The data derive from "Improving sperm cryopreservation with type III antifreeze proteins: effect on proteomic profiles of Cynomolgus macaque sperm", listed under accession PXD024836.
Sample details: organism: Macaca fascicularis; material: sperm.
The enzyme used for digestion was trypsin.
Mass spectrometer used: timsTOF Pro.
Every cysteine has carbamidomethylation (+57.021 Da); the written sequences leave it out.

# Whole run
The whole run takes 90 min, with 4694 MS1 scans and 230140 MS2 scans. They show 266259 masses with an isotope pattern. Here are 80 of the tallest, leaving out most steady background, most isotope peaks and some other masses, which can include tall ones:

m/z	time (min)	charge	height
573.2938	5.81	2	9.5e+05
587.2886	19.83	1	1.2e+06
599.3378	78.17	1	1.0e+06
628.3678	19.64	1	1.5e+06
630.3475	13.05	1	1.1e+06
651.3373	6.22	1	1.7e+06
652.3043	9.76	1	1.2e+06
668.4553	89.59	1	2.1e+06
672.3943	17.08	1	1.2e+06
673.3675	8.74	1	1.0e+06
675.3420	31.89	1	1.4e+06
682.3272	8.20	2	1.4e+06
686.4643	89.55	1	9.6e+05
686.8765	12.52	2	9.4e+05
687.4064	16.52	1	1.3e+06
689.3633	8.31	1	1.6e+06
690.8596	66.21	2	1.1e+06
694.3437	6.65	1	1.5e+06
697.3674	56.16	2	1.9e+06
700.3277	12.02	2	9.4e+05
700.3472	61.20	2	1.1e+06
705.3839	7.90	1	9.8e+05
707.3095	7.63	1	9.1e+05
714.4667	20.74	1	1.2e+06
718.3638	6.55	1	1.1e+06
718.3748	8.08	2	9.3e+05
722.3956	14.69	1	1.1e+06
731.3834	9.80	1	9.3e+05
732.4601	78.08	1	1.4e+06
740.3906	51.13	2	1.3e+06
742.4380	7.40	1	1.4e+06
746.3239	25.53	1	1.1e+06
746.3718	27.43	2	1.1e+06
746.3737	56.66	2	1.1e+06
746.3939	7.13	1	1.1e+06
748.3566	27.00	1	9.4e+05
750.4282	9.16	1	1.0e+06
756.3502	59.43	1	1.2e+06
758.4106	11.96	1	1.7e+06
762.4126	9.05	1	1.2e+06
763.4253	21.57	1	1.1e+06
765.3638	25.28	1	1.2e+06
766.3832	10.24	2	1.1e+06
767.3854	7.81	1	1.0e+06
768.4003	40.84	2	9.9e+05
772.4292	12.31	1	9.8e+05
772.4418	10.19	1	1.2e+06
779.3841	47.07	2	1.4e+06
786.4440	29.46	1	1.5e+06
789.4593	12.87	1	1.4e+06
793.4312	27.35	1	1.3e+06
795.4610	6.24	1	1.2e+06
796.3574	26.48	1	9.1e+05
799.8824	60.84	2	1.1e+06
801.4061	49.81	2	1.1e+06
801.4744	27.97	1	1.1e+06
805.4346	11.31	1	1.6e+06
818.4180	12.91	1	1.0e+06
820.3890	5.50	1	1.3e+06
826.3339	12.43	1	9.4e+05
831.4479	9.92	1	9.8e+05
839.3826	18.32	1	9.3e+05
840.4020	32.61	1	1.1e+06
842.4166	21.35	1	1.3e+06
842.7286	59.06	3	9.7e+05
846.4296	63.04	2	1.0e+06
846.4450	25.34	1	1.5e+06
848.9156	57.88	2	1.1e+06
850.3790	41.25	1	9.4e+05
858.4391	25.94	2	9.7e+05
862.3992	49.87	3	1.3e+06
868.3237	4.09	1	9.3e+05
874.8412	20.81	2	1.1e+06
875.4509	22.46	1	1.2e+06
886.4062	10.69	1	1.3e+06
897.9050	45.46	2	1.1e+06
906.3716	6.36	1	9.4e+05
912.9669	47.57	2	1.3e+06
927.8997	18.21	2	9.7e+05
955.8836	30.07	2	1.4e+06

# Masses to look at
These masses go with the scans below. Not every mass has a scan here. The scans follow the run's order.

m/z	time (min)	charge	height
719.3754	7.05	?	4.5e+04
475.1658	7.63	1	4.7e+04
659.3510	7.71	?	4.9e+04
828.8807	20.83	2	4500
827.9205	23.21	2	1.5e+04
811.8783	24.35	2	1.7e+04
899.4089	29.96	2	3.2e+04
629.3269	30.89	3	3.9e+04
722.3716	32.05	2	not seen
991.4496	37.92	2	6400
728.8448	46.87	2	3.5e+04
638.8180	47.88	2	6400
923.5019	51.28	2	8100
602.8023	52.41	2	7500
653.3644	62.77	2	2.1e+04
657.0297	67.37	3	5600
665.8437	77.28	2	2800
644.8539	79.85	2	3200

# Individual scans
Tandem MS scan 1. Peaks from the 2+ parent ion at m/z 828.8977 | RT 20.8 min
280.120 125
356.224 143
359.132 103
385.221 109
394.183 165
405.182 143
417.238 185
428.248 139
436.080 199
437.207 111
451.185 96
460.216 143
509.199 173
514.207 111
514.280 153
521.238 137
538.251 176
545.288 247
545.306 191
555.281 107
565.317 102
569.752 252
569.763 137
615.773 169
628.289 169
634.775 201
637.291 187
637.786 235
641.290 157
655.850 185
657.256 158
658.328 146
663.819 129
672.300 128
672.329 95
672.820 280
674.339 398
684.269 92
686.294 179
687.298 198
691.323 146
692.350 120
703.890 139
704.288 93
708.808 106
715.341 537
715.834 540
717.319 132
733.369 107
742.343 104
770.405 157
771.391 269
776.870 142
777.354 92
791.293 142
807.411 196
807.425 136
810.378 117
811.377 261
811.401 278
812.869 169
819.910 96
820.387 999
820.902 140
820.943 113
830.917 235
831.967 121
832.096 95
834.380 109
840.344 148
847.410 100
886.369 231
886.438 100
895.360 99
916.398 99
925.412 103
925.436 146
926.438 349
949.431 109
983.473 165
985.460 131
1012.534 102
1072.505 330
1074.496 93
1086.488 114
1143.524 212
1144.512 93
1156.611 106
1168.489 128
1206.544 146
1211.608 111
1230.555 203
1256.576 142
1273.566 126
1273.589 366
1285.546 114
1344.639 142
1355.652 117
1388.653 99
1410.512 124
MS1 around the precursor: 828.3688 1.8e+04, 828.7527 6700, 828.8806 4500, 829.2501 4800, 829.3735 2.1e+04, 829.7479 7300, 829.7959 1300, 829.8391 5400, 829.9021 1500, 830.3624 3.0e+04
Fragment annotation: 417.238 y3; 545.306 y4; 628.289 y10-18^2+; 637.291 y10^2+; 674.339 y5; 715.341 y12^2+; 811.401 y6; 819.910 prec-18^2+; 820.387 prec-17^2+; 925.436 y7; 983.473 b9; 1072.505 y8; 1256.576 y10-17; 1273.589 y10; 1355.652 y11-17
Assignment: NIGVSNFNHEQLER
P(correct): 0.98
Competing matches: none found

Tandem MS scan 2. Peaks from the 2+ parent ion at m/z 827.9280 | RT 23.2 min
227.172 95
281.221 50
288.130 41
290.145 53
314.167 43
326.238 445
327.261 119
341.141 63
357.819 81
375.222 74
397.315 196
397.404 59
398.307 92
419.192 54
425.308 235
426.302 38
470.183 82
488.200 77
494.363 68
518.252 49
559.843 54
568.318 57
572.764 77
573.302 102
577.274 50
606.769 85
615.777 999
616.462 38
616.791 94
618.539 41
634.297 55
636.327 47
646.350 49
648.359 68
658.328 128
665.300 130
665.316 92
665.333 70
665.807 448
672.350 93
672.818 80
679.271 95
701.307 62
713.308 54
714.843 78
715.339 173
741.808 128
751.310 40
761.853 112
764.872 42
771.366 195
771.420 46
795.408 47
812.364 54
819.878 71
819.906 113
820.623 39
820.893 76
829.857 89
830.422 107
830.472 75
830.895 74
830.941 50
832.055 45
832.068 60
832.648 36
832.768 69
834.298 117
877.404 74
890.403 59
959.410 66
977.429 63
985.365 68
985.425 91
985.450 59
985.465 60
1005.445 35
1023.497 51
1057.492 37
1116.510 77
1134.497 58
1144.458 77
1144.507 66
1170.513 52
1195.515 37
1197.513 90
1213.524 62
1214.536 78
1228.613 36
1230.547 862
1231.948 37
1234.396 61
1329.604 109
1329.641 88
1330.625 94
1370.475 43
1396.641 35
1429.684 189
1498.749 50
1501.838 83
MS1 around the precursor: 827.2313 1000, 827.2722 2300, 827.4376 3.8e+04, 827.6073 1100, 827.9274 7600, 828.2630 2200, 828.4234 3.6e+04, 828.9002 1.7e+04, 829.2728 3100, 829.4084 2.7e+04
Fragment annotation: 227.172 b2; 290.145 y2; 326.238 b3; 341.141 PEN internal; 397.315 a4; 419.192 y3; 425.308 b4; 470.183 PENE internal; 518.252 y4; 606.769 y10-18^2+; 615.777 y10^2+; 646.350 y5; 665.316 y11^2+; 713.308 PENEDK internal; 714.843 y12^2+; 890.403 y7; 1213.524 y10-17; 1214.536 y10-17 iso1; 1230.547 y10; 1329.641 y11
Assignment: LLVVPENEDKVEDR
P(correct): 0.99
Competing matches: none found
Further peaks fit a co-eluting peptide: EALLSSAVDHGSDEVK, 2+, precursor 828.90. Ions: 314.167 b3; 375.222 y3; 577.274 y5; 634.297 y6; 672.350 b7; 771.420 b8; 985.450 y9; 1023.497 b10

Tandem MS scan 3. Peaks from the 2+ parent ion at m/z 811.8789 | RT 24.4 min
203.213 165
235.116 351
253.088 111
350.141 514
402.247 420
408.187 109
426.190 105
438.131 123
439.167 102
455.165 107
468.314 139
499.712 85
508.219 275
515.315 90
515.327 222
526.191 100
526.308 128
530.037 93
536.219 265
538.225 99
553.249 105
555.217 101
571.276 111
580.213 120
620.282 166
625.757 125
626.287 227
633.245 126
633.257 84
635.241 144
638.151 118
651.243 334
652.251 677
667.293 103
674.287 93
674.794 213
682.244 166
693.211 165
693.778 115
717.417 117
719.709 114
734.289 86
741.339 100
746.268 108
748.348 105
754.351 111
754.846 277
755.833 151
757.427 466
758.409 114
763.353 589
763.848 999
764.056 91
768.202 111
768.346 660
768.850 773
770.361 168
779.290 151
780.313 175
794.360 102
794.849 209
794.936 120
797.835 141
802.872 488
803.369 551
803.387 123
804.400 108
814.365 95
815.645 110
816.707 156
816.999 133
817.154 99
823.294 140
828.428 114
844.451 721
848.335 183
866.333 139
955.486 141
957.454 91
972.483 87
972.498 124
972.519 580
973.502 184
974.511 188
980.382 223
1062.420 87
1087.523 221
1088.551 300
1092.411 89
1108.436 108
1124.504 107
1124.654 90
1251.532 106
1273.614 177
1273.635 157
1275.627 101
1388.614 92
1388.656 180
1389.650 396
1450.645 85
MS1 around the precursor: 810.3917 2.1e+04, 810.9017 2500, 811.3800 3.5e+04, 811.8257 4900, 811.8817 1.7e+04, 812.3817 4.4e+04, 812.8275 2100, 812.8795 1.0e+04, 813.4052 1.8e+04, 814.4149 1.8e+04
Fragment annotation: 235.116 b2; 350.141 b3; 402.247 y3; 439.167 HDW internal; 515.327 y4; 536.219 b4; 633.245 b5-18; 651.243 b5; 754.351 y12-18^2+; 754.846 y12-17^2+; 757.427 y6; 763.353 y12^2+; 763.848 y12^2+ iso1; 779.290 b6; 802.872 prec-18^2+; 803.369 prec-17^2+; 844.451 y7; 848.335 b7-18; 866.333 b7; 955.486 y8-17; 972.519 y8; 980.382 b8; 1087.523 y9; 1108.436 b9; 1273.635 y10; 1388.656 y11
Assignment: PHDWDQSNQLQVR
P(correct): 0.99
Competing matches: none found

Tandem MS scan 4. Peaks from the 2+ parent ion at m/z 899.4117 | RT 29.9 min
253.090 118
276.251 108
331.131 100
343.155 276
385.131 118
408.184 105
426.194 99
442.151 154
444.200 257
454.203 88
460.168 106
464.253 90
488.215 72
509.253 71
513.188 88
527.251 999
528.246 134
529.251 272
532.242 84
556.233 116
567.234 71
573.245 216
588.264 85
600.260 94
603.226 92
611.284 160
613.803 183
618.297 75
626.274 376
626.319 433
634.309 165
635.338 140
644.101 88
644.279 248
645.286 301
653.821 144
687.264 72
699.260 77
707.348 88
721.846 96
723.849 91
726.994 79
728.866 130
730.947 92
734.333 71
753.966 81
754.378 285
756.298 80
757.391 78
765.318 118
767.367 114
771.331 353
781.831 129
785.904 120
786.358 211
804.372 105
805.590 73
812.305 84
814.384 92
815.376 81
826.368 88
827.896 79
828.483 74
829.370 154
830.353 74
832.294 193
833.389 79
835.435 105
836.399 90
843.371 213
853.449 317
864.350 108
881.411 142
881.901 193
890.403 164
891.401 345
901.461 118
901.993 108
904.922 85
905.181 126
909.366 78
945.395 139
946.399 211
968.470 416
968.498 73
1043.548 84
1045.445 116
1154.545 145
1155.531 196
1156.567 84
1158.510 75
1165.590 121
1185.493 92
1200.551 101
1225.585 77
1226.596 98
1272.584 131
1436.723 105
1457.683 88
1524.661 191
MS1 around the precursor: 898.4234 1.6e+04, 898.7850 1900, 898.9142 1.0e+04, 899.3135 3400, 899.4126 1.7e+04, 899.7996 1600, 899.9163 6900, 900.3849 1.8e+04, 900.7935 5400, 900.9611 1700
Fragment annotation: 343.155 b4; 426.194 b5-18; 444.200 b5; 509.253 y4-18; 527.251 y4; 573.245 b6; 626.274 b7-18; 626.319 y5; 644.279 b7; 754.378 y6; 826.368 b15^2+; 830.353 b8; 835.435 y7-18; 853.449 y7; 890.403 prec-18^2+; 945.395 b9; 968.470 y8; 1154.545 y9; 1225.585 y10; 1226.596 y10 iso1
Assignment: IGGDTEAWDVQVHDQK
P(correct): 0.99
Competing matches: none found

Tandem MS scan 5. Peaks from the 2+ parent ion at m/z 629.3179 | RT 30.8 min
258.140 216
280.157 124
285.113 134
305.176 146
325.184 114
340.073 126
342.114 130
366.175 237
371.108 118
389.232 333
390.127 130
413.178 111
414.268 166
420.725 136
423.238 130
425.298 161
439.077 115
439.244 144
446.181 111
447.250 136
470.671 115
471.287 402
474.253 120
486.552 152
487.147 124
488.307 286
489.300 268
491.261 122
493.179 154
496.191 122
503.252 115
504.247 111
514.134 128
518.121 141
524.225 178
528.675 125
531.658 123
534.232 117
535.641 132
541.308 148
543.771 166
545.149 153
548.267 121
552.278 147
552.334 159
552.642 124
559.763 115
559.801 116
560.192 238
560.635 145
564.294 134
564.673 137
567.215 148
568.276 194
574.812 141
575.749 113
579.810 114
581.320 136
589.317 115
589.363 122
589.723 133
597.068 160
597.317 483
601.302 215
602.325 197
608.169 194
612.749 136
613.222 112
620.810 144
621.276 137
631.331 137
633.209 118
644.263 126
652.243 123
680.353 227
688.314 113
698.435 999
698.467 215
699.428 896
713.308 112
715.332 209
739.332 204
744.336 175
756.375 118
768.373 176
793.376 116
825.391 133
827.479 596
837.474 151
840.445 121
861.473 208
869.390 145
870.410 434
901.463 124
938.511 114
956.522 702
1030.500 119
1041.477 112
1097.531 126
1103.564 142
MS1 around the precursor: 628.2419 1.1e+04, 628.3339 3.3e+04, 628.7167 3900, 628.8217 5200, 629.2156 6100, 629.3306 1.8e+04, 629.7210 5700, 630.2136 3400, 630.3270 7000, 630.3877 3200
Fragment annotation: 258.140 y2-18; 389.232 y3; 471.287 y4-17; 488.307 y4; 543.771 y9-17^2+; 552.278 y9^2+; 552.334 PLVIE internal; 560.192 b5; 597.317 prec-64^2+; 620.810 prec-17^2+; 698.435 y6; 713.308 PM[Oxidation]EEPL internal; 827.479 y7; 869.390 b8; 938.511 y8-18; 956.522 y8; 1103.564 y9
Assignment: GPM[Oxidation]EEPLVIEK
P(correct): 0.99
Competing matches: none found

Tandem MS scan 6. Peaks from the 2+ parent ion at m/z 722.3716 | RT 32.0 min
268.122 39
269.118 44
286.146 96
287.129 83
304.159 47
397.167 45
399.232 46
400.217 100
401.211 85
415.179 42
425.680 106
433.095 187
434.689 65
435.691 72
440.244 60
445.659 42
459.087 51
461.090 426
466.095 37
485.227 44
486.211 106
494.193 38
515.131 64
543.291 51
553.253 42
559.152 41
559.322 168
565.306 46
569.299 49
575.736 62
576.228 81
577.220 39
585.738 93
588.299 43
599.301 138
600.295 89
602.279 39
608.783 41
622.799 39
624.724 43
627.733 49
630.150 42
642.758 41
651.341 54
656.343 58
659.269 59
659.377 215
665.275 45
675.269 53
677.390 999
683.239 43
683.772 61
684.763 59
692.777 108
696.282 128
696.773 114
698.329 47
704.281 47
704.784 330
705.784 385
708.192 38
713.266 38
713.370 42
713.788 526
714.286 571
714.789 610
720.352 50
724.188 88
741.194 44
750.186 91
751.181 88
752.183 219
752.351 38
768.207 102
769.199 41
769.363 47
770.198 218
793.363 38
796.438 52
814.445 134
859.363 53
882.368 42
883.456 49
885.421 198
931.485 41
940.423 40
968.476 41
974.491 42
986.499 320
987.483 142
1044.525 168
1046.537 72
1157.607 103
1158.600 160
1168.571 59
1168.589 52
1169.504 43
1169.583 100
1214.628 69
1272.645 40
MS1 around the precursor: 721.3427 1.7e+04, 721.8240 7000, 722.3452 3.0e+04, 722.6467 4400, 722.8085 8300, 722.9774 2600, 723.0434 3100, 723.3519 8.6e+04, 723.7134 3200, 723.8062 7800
Fragment annotation: 287.129 y4; 400.217 y5; 559.322 b5; 599.301 b12-17^2+; 600.295 y7; 656.343 b14-17^2+; 713.370 prec-18^2+; 885.421 y10; 1044.525 b10; 1157.607 b11; 1168.589 y13; 1214.628 b12
Assignment: FKPSVPTSEAIGGGP
P(correct): 0.70
Competing matches: none found

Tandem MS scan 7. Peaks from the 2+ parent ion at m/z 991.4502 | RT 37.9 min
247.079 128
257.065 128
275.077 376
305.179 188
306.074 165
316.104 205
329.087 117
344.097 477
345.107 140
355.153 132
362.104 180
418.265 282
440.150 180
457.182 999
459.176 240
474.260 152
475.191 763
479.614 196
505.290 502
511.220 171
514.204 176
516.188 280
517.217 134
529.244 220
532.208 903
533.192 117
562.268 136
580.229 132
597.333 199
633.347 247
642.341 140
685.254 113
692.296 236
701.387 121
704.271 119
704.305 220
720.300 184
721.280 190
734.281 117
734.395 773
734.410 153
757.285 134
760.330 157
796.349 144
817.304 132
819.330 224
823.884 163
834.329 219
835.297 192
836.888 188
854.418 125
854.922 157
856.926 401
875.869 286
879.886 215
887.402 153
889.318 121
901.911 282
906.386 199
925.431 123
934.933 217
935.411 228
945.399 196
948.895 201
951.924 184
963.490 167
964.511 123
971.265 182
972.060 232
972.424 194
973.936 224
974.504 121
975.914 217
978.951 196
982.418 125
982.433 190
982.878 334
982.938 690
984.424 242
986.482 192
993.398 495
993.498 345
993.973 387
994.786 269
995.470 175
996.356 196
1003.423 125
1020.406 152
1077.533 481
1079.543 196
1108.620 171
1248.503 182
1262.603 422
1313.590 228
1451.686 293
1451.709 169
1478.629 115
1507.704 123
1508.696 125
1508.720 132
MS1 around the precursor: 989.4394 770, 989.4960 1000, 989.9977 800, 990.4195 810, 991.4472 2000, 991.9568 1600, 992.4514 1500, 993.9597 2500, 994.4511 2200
Fragment annotation: 247.079 a2; 257.065 b2-18; 275.077 b2; 305.179 y3; 344.097 b3-18; 362.104 b3; 418.265 y4; 457.182 b4-18; 475.191 b4; 505.290 y5; 514.204 b5-18; 532.208 b5; 633.347 y6; 692.296 a7; 720.300 b7; 734.410 y7; 817.304 b8-17; 834.329 b8; 854.418 y17^2+; 854.922 y17^2+ iso1; 925.431 y18-18^2+; 982.433 prec-18^2+; 982.938 prec-17^2+; 1020.406 b10; 1077.533 y10; 1248.503 b12; 1262.603 y12; 1507.704 y15; 1508.696 y15 iso1; 1508.720 y15 iso1
Assignment: NCSIGSTNADDITQSLTGK
P(correct): 0.99
Competing matches: none found

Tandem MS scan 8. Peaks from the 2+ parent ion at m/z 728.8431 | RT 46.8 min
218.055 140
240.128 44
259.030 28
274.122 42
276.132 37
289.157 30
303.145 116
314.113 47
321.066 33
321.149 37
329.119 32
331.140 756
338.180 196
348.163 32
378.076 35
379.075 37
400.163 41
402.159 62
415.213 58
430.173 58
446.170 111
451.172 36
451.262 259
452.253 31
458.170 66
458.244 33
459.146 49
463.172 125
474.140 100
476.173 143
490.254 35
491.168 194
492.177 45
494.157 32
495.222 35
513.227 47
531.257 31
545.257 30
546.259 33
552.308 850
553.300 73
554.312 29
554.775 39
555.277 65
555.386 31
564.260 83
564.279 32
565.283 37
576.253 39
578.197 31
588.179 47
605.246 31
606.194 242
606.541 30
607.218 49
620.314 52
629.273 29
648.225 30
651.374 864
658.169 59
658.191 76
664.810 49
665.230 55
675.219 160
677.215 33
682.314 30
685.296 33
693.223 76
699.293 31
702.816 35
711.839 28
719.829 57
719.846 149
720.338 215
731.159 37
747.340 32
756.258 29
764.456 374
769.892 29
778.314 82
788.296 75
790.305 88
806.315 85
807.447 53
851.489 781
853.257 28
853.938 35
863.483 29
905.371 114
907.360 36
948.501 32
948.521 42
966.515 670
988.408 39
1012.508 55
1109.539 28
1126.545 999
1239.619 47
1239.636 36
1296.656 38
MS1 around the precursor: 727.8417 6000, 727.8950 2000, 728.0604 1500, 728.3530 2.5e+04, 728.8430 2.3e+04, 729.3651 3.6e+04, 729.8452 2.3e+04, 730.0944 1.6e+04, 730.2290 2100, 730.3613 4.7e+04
Fragment annotation: 218.055 b2; 303.145 a3; 321.149 y2-17; 331.140 b3; 338.180 y2; 415.213 DSIV internal; 451.262 y3; 463.172 a4; 476.173 LCDS internal; 491.168 b4; 552.308 y4; 554.775 y9-18^2+; 578.197 a5; 588.179 b5-18; 606.194 b5; 620.314 y10^2+; 651.374 y5; 665.230 a6; 675.219 b6-18; 693.223 b6; 719.846 prec-18^2+; 720.338 prec-17^2+; 764.456 y6; 778.314 a7; 788.296 b7-18; 806.315 b7; 851.489 y7; 905.371 b8; 948.501 y8-18; 966.515 y8; 988.408 b9-18; 1126.545 y9; 1239.636 y10; 1296.656 y11
Assignment: CGLCDSIVTIYR
P(correct): 0.99
Competing matches: none found

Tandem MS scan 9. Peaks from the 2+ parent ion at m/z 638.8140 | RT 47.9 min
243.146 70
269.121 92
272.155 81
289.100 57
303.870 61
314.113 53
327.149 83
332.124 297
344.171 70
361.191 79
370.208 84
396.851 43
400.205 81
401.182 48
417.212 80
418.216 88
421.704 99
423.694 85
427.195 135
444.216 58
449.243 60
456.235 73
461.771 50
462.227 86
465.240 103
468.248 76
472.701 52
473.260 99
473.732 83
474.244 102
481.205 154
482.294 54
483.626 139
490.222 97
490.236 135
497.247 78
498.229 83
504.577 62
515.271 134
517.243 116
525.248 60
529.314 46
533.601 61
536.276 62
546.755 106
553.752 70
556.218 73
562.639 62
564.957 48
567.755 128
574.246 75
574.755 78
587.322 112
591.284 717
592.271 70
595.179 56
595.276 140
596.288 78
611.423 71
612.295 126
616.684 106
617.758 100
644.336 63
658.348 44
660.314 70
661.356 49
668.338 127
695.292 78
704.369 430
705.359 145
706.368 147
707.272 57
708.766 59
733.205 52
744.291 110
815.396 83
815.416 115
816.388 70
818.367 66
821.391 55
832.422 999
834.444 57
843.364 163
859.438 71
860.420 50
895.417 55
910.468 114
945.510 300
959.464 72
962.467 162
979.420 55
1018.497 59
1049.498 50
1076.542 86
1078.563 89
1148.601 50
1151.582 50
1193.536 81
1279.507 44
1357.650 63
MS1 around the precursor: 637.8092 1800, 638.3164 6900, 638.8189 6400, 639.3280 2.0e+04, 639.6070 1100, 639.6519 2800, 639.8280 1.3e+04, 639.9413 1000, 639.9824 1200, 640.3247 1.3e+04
Fragment annotation: 314.113 b3-18; 332.124 b3; 344.171 y2-17; 361.191 y2; 427.195 b4-18; 473.260 y7^2+; 490.236 y3; 591.284 y4; 668.338 b6-18; 704.369 y5; 815.396 y6-17; 832.422 y6; 945.510 y7; 1076.542 y8
Assignment: EAMLQITEWR
P(correct): 0.98
Competing matches: none found

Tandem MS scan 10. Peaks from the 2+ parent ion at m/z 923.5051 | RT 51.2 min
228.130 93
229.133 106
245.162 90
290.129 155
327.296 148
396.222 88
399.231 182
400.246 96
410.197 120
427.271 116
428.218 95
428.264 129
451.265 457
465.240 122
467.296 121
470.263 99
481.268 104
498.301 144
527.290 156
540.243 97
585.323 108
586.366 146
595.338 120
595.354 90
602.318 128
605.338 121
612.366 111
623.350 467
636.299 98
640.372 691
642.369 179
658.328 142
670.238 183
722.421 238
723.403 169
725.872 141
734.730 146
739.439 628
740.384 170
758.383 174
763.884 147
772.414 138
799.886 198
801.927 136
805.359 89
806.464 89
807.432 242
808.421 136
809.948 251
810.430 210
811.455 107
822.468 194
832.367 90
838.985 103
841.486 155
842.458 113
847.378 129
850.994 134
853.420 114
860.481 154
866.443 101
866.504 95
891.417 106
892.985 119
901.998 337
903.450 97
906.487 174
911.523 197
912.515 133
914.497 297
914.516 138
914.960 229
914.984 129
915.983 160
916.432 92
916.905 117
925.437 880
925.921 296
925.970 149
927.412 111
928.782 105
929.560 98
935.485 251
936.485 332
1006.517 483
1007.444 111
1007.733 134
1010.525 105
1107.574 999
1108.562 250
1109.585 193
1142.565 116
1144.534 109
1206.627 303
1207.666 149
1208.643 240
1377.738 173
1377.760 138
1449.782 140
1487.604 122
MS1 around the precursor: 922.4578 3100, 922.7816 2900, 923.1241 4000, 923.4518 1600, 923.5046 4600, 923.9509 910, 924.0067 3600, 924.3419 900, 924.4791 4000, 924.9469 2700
Fragment annotation: 228.130 b3; 399.231 b4; 451.265 y3; 470.263 b5; 527.290 b6; 623.350 b7-17; 640.372 b7; 722.421 b8-17; 739.439 b8; 807.432 y6; 809.948 y14^2+; 822.468 b9-18; 911.523 b10; 914.516 prec-18^2+; 914.984 prec-17^2+; 935.485 y7; 1006.517 y8; 1107.574 y9; 1206.627 y10; 1377.738 b14-18
Assignment: GAVK[Carbamyl]AGLVTAQENLLYR
P(correct): 0.85
Competing matches: none found

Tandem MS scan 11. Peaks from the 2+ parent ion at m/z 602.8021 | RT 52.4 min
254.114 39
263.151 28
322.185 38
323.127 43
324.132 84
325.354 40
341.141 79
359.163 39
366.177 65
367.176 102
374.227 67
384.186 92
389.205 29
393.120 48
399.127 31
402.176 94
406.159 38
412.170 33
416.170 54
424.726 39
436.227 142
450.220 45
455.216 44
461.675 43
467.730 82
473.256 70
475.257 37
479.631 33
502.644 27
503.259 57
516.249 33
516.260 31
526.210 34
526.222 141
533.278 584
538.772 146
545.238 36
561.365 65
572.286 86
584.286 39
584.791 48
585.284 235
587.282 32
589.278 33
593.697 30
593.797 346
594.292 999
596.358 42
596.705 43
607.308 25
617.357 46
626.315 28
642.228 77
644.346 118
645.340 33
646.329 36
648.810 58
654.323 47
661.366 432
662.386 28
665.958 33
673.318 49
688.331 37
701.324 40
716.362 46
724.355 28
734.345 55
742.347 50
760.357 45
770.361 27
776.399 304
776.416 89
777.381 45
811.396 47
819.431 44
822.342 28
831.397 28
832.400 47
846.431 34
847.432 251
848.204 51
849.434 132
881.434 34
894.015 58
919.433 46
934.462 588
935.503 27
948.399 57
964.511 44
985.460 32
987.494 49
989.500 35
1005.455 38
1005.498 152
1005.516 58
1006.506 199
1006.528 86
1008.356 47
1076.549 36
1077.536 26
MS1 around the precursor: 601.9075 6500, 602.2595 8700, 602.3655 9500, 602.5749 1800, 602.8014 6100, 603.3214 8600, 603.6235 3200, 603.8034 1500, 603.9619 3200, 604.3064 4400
Fragment annotation: 254.114 b3-17; 322.185 y2; 341.141 b4-17; 436.227 y3; 467.730 y8^2+; 503.259 y9^2+; 516.260 y4-17; 526.222 b6-18; 533.278 y4; 538.772 y10^2+; 593.797 prec-18^2+; 594.292 prec-17^2+; 644.346 y5-17; 654.323 b7-18; 661.366 y5; 776.399 y6; 847.432 y7; 934.462 y8; 987.494 y9-18; 1005.516 y9; 1076.549 y10
Assignment: QAASADKPNFR
P(correct): 0.99
Competing matches: none found

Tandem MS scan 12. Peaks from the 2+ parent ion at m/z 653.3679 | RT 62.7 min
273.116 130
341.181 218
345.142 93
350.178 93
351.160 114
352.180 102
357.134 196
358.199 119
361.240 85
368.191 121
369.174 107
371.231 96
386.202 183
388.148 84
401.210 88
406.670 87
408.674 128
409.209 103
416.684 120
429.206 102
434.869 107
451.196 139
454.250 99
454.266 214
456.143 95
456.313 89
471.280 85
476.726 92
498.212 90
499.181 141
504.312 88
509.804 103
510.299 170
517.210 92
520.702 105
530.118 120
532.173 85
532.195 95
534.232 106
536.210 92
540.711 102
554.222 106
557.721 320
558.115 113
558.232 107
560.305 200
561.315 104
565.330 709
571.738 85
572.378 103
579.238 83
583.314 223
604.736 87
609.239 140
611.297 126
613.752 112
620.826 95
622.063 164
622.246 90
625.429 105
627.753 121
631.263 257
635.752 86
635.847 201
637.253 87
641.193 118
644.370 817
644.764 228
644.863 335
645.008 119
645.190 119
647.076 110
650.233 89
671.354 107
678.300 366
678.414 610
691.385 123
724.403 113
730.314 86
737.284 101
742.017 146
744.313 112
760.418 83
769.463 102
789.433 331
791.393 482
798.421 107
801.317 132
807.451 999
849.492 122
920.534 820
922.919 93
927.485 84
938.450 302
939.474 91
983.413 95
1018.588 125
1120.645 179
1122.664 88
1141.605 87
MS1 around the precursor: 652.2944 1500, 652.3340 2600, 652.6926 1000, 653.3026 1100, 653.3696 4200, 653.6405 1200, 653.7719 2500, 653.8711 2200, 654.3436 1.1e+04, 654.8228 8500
Fragment annotation: 273.116 b3; 361.240 y3; 368.191 b4-18; 369.174 b4-17; 386.202 b4; 565.330 y5; 611.297 b6-17; 644.370 prec-18^2+; 678.414 y6; 789.433 y7-18; 798.421 b8; 807.451 y7; 920.534 y8; 927.485 b9-18; 1120.645 y10; 1141.605 b11-18
Assignment: QGSLIELGFLTK
P(correct): 0.99
Competing matches: none found

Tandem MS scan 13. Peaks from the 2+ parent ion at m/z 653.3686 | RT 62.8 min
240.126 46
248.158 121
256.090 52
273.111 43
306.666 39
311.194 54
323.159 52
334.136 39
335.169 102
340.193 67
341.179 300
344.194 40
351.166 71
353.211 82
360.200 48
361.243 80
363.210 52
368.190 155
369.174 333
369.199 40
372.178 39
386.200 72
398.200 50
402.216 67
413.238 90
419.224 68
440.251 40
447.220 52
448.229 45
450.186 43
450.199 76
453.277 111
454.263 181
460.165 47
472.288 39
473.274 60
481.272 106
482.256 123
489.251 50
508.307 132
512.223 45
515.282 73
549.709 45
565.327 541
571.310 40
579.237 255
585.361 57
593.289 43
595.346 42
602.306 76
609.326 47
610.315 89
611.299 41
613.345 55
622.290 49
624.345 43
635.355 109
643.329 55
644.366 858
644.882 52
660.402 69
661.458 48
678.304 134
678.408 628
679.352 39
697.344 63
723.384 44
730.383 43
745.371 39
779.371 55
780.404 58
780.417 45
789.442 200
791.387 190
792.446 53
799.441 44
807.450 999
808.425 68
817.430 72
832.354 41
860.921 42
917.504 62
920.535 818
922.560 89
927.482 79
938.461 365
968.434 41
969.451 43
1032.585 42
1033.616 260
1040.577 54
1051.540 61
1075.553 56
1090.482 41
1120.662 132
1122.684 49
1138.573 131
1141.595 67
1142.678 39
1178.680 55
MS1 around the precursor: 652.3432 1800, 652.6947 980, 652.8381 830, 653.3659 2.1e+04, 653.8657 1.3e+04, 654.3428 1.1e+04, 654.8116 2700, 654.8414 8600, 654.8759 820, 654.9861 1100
Same precursor as scan 12 and at about the same time. Shared peaks include that scan's b3, b4, y3, y5, y6, y7, y8 and y10.
Fragment annotation: 248.158 y2; 256.090 b3-17; 273.111 b3; 361.243 y3; 368.190 b4-18; 369.174 b4-17; 386.200 b4; 413.238 IELG internal; 419.224 GFLT internal; 447.220 ELGF internal; 481.272 b5-18; 482.256 b5-17; 508.307 y4; 565.327 y5; 610.315 b6-18; 611.299 b6-17; 644.366 prec-18^2+; 660.402 y6-18; 678.408 y6; 723.384 b7-18; 780.417 b8-18; 789.442 y7-18; 807.450 y7; 920.535 y8; 927.482 b9-18; 1033.616 y9; 1040.577 b10-18; 1120.662 y10; 1141.595 b11-18
Assignment: QGSLIELGFLTK
P(correct): 0.99
Competing matches: none found

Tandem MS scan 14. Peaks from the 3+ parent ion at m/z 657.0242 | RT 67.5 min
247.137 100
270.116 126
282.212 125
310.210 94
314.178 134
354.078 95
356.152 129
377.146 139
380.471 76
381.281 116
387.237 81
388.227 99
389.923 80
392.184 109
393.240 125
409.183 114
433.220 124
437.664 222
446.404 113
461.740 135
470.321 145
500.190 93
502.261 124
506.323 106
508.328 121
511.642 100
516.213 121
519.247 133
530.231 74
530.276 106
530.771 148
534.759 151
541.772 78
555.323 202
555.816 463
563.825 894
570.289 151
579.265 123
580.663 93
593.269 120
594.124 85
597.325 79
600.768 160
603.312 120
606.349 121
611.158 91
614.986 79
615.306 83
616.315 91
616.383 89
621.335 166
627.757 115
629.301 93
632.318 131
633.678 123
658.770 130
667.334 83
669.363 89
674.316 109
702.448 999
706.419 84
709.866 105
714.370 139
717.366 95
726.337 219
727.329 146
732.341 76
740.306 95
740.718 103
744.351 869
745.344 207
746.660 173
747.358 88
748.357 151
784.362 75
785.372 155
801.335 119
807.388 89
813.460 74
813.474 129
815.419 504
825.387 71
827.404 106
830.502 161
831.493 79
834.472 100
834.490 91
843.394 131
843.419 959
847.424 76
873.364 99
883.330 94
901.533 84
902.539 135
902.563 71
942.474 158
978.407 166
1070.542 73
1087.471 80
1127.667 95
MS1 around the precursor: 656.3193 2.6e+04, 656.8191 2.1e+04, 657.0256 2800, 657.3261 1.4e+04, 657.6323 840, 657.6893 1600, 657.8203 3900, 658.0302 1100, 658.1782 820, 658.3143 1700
Fragment annotation: 310.210 PVL internal; 393.240 y3; 506.323 y4; 555.323 y10-17^2+; 563.825 y10^2+; 615.306 b6; 669.363 y12-17^2+; 702.448 y6; 726.337 b7-18; 744.351 b7; 813.474 y7-17; 815.419 a8; 830.502 y7; 843.419 b8; 901.533 y8
Assignment: PPSVFSEVPQAQPVLVFK
P(correct): 0.90
Competing matches: none found

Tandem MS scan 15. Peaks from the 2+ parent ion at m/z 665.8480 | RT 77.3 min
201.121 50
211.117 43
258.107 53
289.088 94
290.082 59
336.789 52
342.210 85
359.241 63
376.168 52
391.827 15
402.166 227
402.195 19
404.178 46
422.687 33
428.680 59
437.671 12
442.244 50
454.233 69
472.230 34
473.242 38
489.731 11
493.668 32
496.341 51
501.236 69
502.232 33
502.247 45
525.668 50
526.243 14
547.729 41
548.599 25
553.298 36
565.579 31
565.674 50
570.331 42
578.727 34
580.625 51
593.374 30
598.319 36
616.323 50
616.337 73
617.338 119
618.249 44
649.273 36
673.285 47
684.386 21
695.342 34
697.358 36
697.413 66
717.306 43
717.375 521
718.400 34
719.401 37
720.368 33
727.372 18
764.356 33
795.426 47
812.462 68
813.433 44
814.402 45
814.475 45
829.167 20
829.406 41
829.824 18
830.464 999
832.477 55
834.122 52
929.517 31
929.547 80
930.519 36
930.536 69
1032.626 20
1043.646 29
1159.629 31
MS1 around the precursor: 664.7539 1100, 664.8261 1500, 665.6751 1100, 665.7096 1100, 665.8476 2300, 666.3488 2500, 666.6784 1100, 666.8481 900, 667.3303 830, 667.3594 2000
Fragment annotation: 258.107 QE internal; 289.088 b2; 342.210 y3-17; 359.241 y3; 402.166 b3; 473.242 a4; 501.236 b4; 570.331 y10-18^2+; 598.319 y5-18; 616.337 y5; 697.358 b6-18; 717.375 y6; 812.462 y7-18; 813.433 y7-17; 830.464 y7; 929.547 y8
Assignment: [Acetyl]-MDLVITQELAR
P(correct): 0.99
Competing matches: none found

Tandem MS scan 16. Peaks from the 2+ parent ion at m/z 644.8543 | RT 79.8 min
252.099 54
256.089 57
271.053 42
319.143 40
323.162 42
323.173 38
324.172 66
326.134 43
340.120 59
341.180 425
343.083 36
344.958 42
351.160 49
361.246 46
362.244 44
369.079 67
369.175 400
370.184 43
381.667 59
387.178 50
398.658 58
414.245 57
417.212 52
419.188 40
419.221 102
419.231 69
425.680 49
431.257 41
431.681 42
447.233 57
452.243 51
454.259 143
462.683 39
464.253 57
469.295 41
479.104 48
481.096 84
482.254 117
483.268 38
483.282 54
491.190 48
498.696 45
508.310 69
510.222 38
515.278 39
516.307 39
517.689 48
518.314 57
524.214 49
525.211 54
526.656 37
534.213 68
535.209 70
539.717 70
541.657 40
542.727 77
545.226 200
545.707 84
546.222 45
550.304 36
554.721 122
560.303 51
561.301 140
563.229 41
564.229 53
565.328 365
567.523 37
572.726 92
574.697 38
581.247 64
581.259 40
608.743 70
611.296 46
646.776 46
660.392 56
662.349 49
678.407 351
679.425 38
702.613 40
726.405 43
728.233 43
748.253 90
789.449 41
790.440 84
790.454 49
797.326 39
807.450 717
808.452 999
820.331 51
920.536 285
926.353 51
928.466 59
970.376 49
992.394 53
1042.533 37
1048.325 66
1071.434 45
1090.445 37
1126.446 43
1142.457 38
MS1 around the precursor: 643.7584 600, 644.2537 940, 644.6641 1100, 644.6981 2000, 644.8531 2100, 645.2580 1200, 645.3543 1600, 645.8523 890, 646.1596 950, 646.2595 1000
Against scan 12, the neutral mass is about 17.03 Da lighter. Recurring here: that scan's y3, y5, y6, y7 and y8. Moved by the same mass: scan 12's b3 to 256.089, b4 to 369.175.
Fragment annotation: 256.089 b3; 341.180 a4; 351.160 b4-18; 361.246 y3; 369.175 b4; 419.221 GFLT internal; 431.257 LGFL internal; 454.259 a5; 464.253 b5-18; 469.295 LIEL internal; 482.254 b5; 508.310 y4; 565.328 y5; 611.296 b6; 660.392 y6-18; 678.407 y6; 789.449 y7-18; 790.440 y7-17; 807.450 y7; 920.536 y8; 928.466 b9
Assignment: [Gln->pyro-Glu]-QGSLIELGFLTK
P(correct): 0.99
Competing matches: none found

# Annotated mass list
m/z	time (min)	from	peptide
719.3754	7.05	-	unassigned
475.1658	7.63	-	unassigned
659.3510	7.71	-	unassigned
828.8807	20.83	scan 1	NIGVSNFNHEQLER
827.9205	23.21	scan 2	LLVVPENEDKVEDR
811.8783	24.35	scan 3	PHDWDQSNQLQVR
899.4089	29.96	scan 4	IGGDTEAWDVQVHDQK
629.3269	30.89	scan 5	GPM[Oxidation]EEPLVIEK
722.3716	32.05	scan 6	FKPSVPTSEAIGGGP (uncertain)
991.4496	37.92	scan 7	NCSIGSTNADDITQSLTGK
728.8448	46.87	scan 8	CGLCDSIVTIYR
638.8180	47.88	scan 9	EAMLQITEWR
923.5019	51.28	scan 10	GAVK[Carbamyl]AGLVTAQENLLYR
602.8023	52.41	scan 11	QAASADKPNFR
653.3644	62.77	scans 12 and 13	QGSLIELGFLTK
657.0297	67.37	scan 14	PPSVFSEVPQAQPVLVFK
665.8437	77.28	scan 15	[Acetyl]-MDLVITQELAR
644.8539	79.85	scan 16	[Gln->pyro-Glu]-QGSLIELGFLTK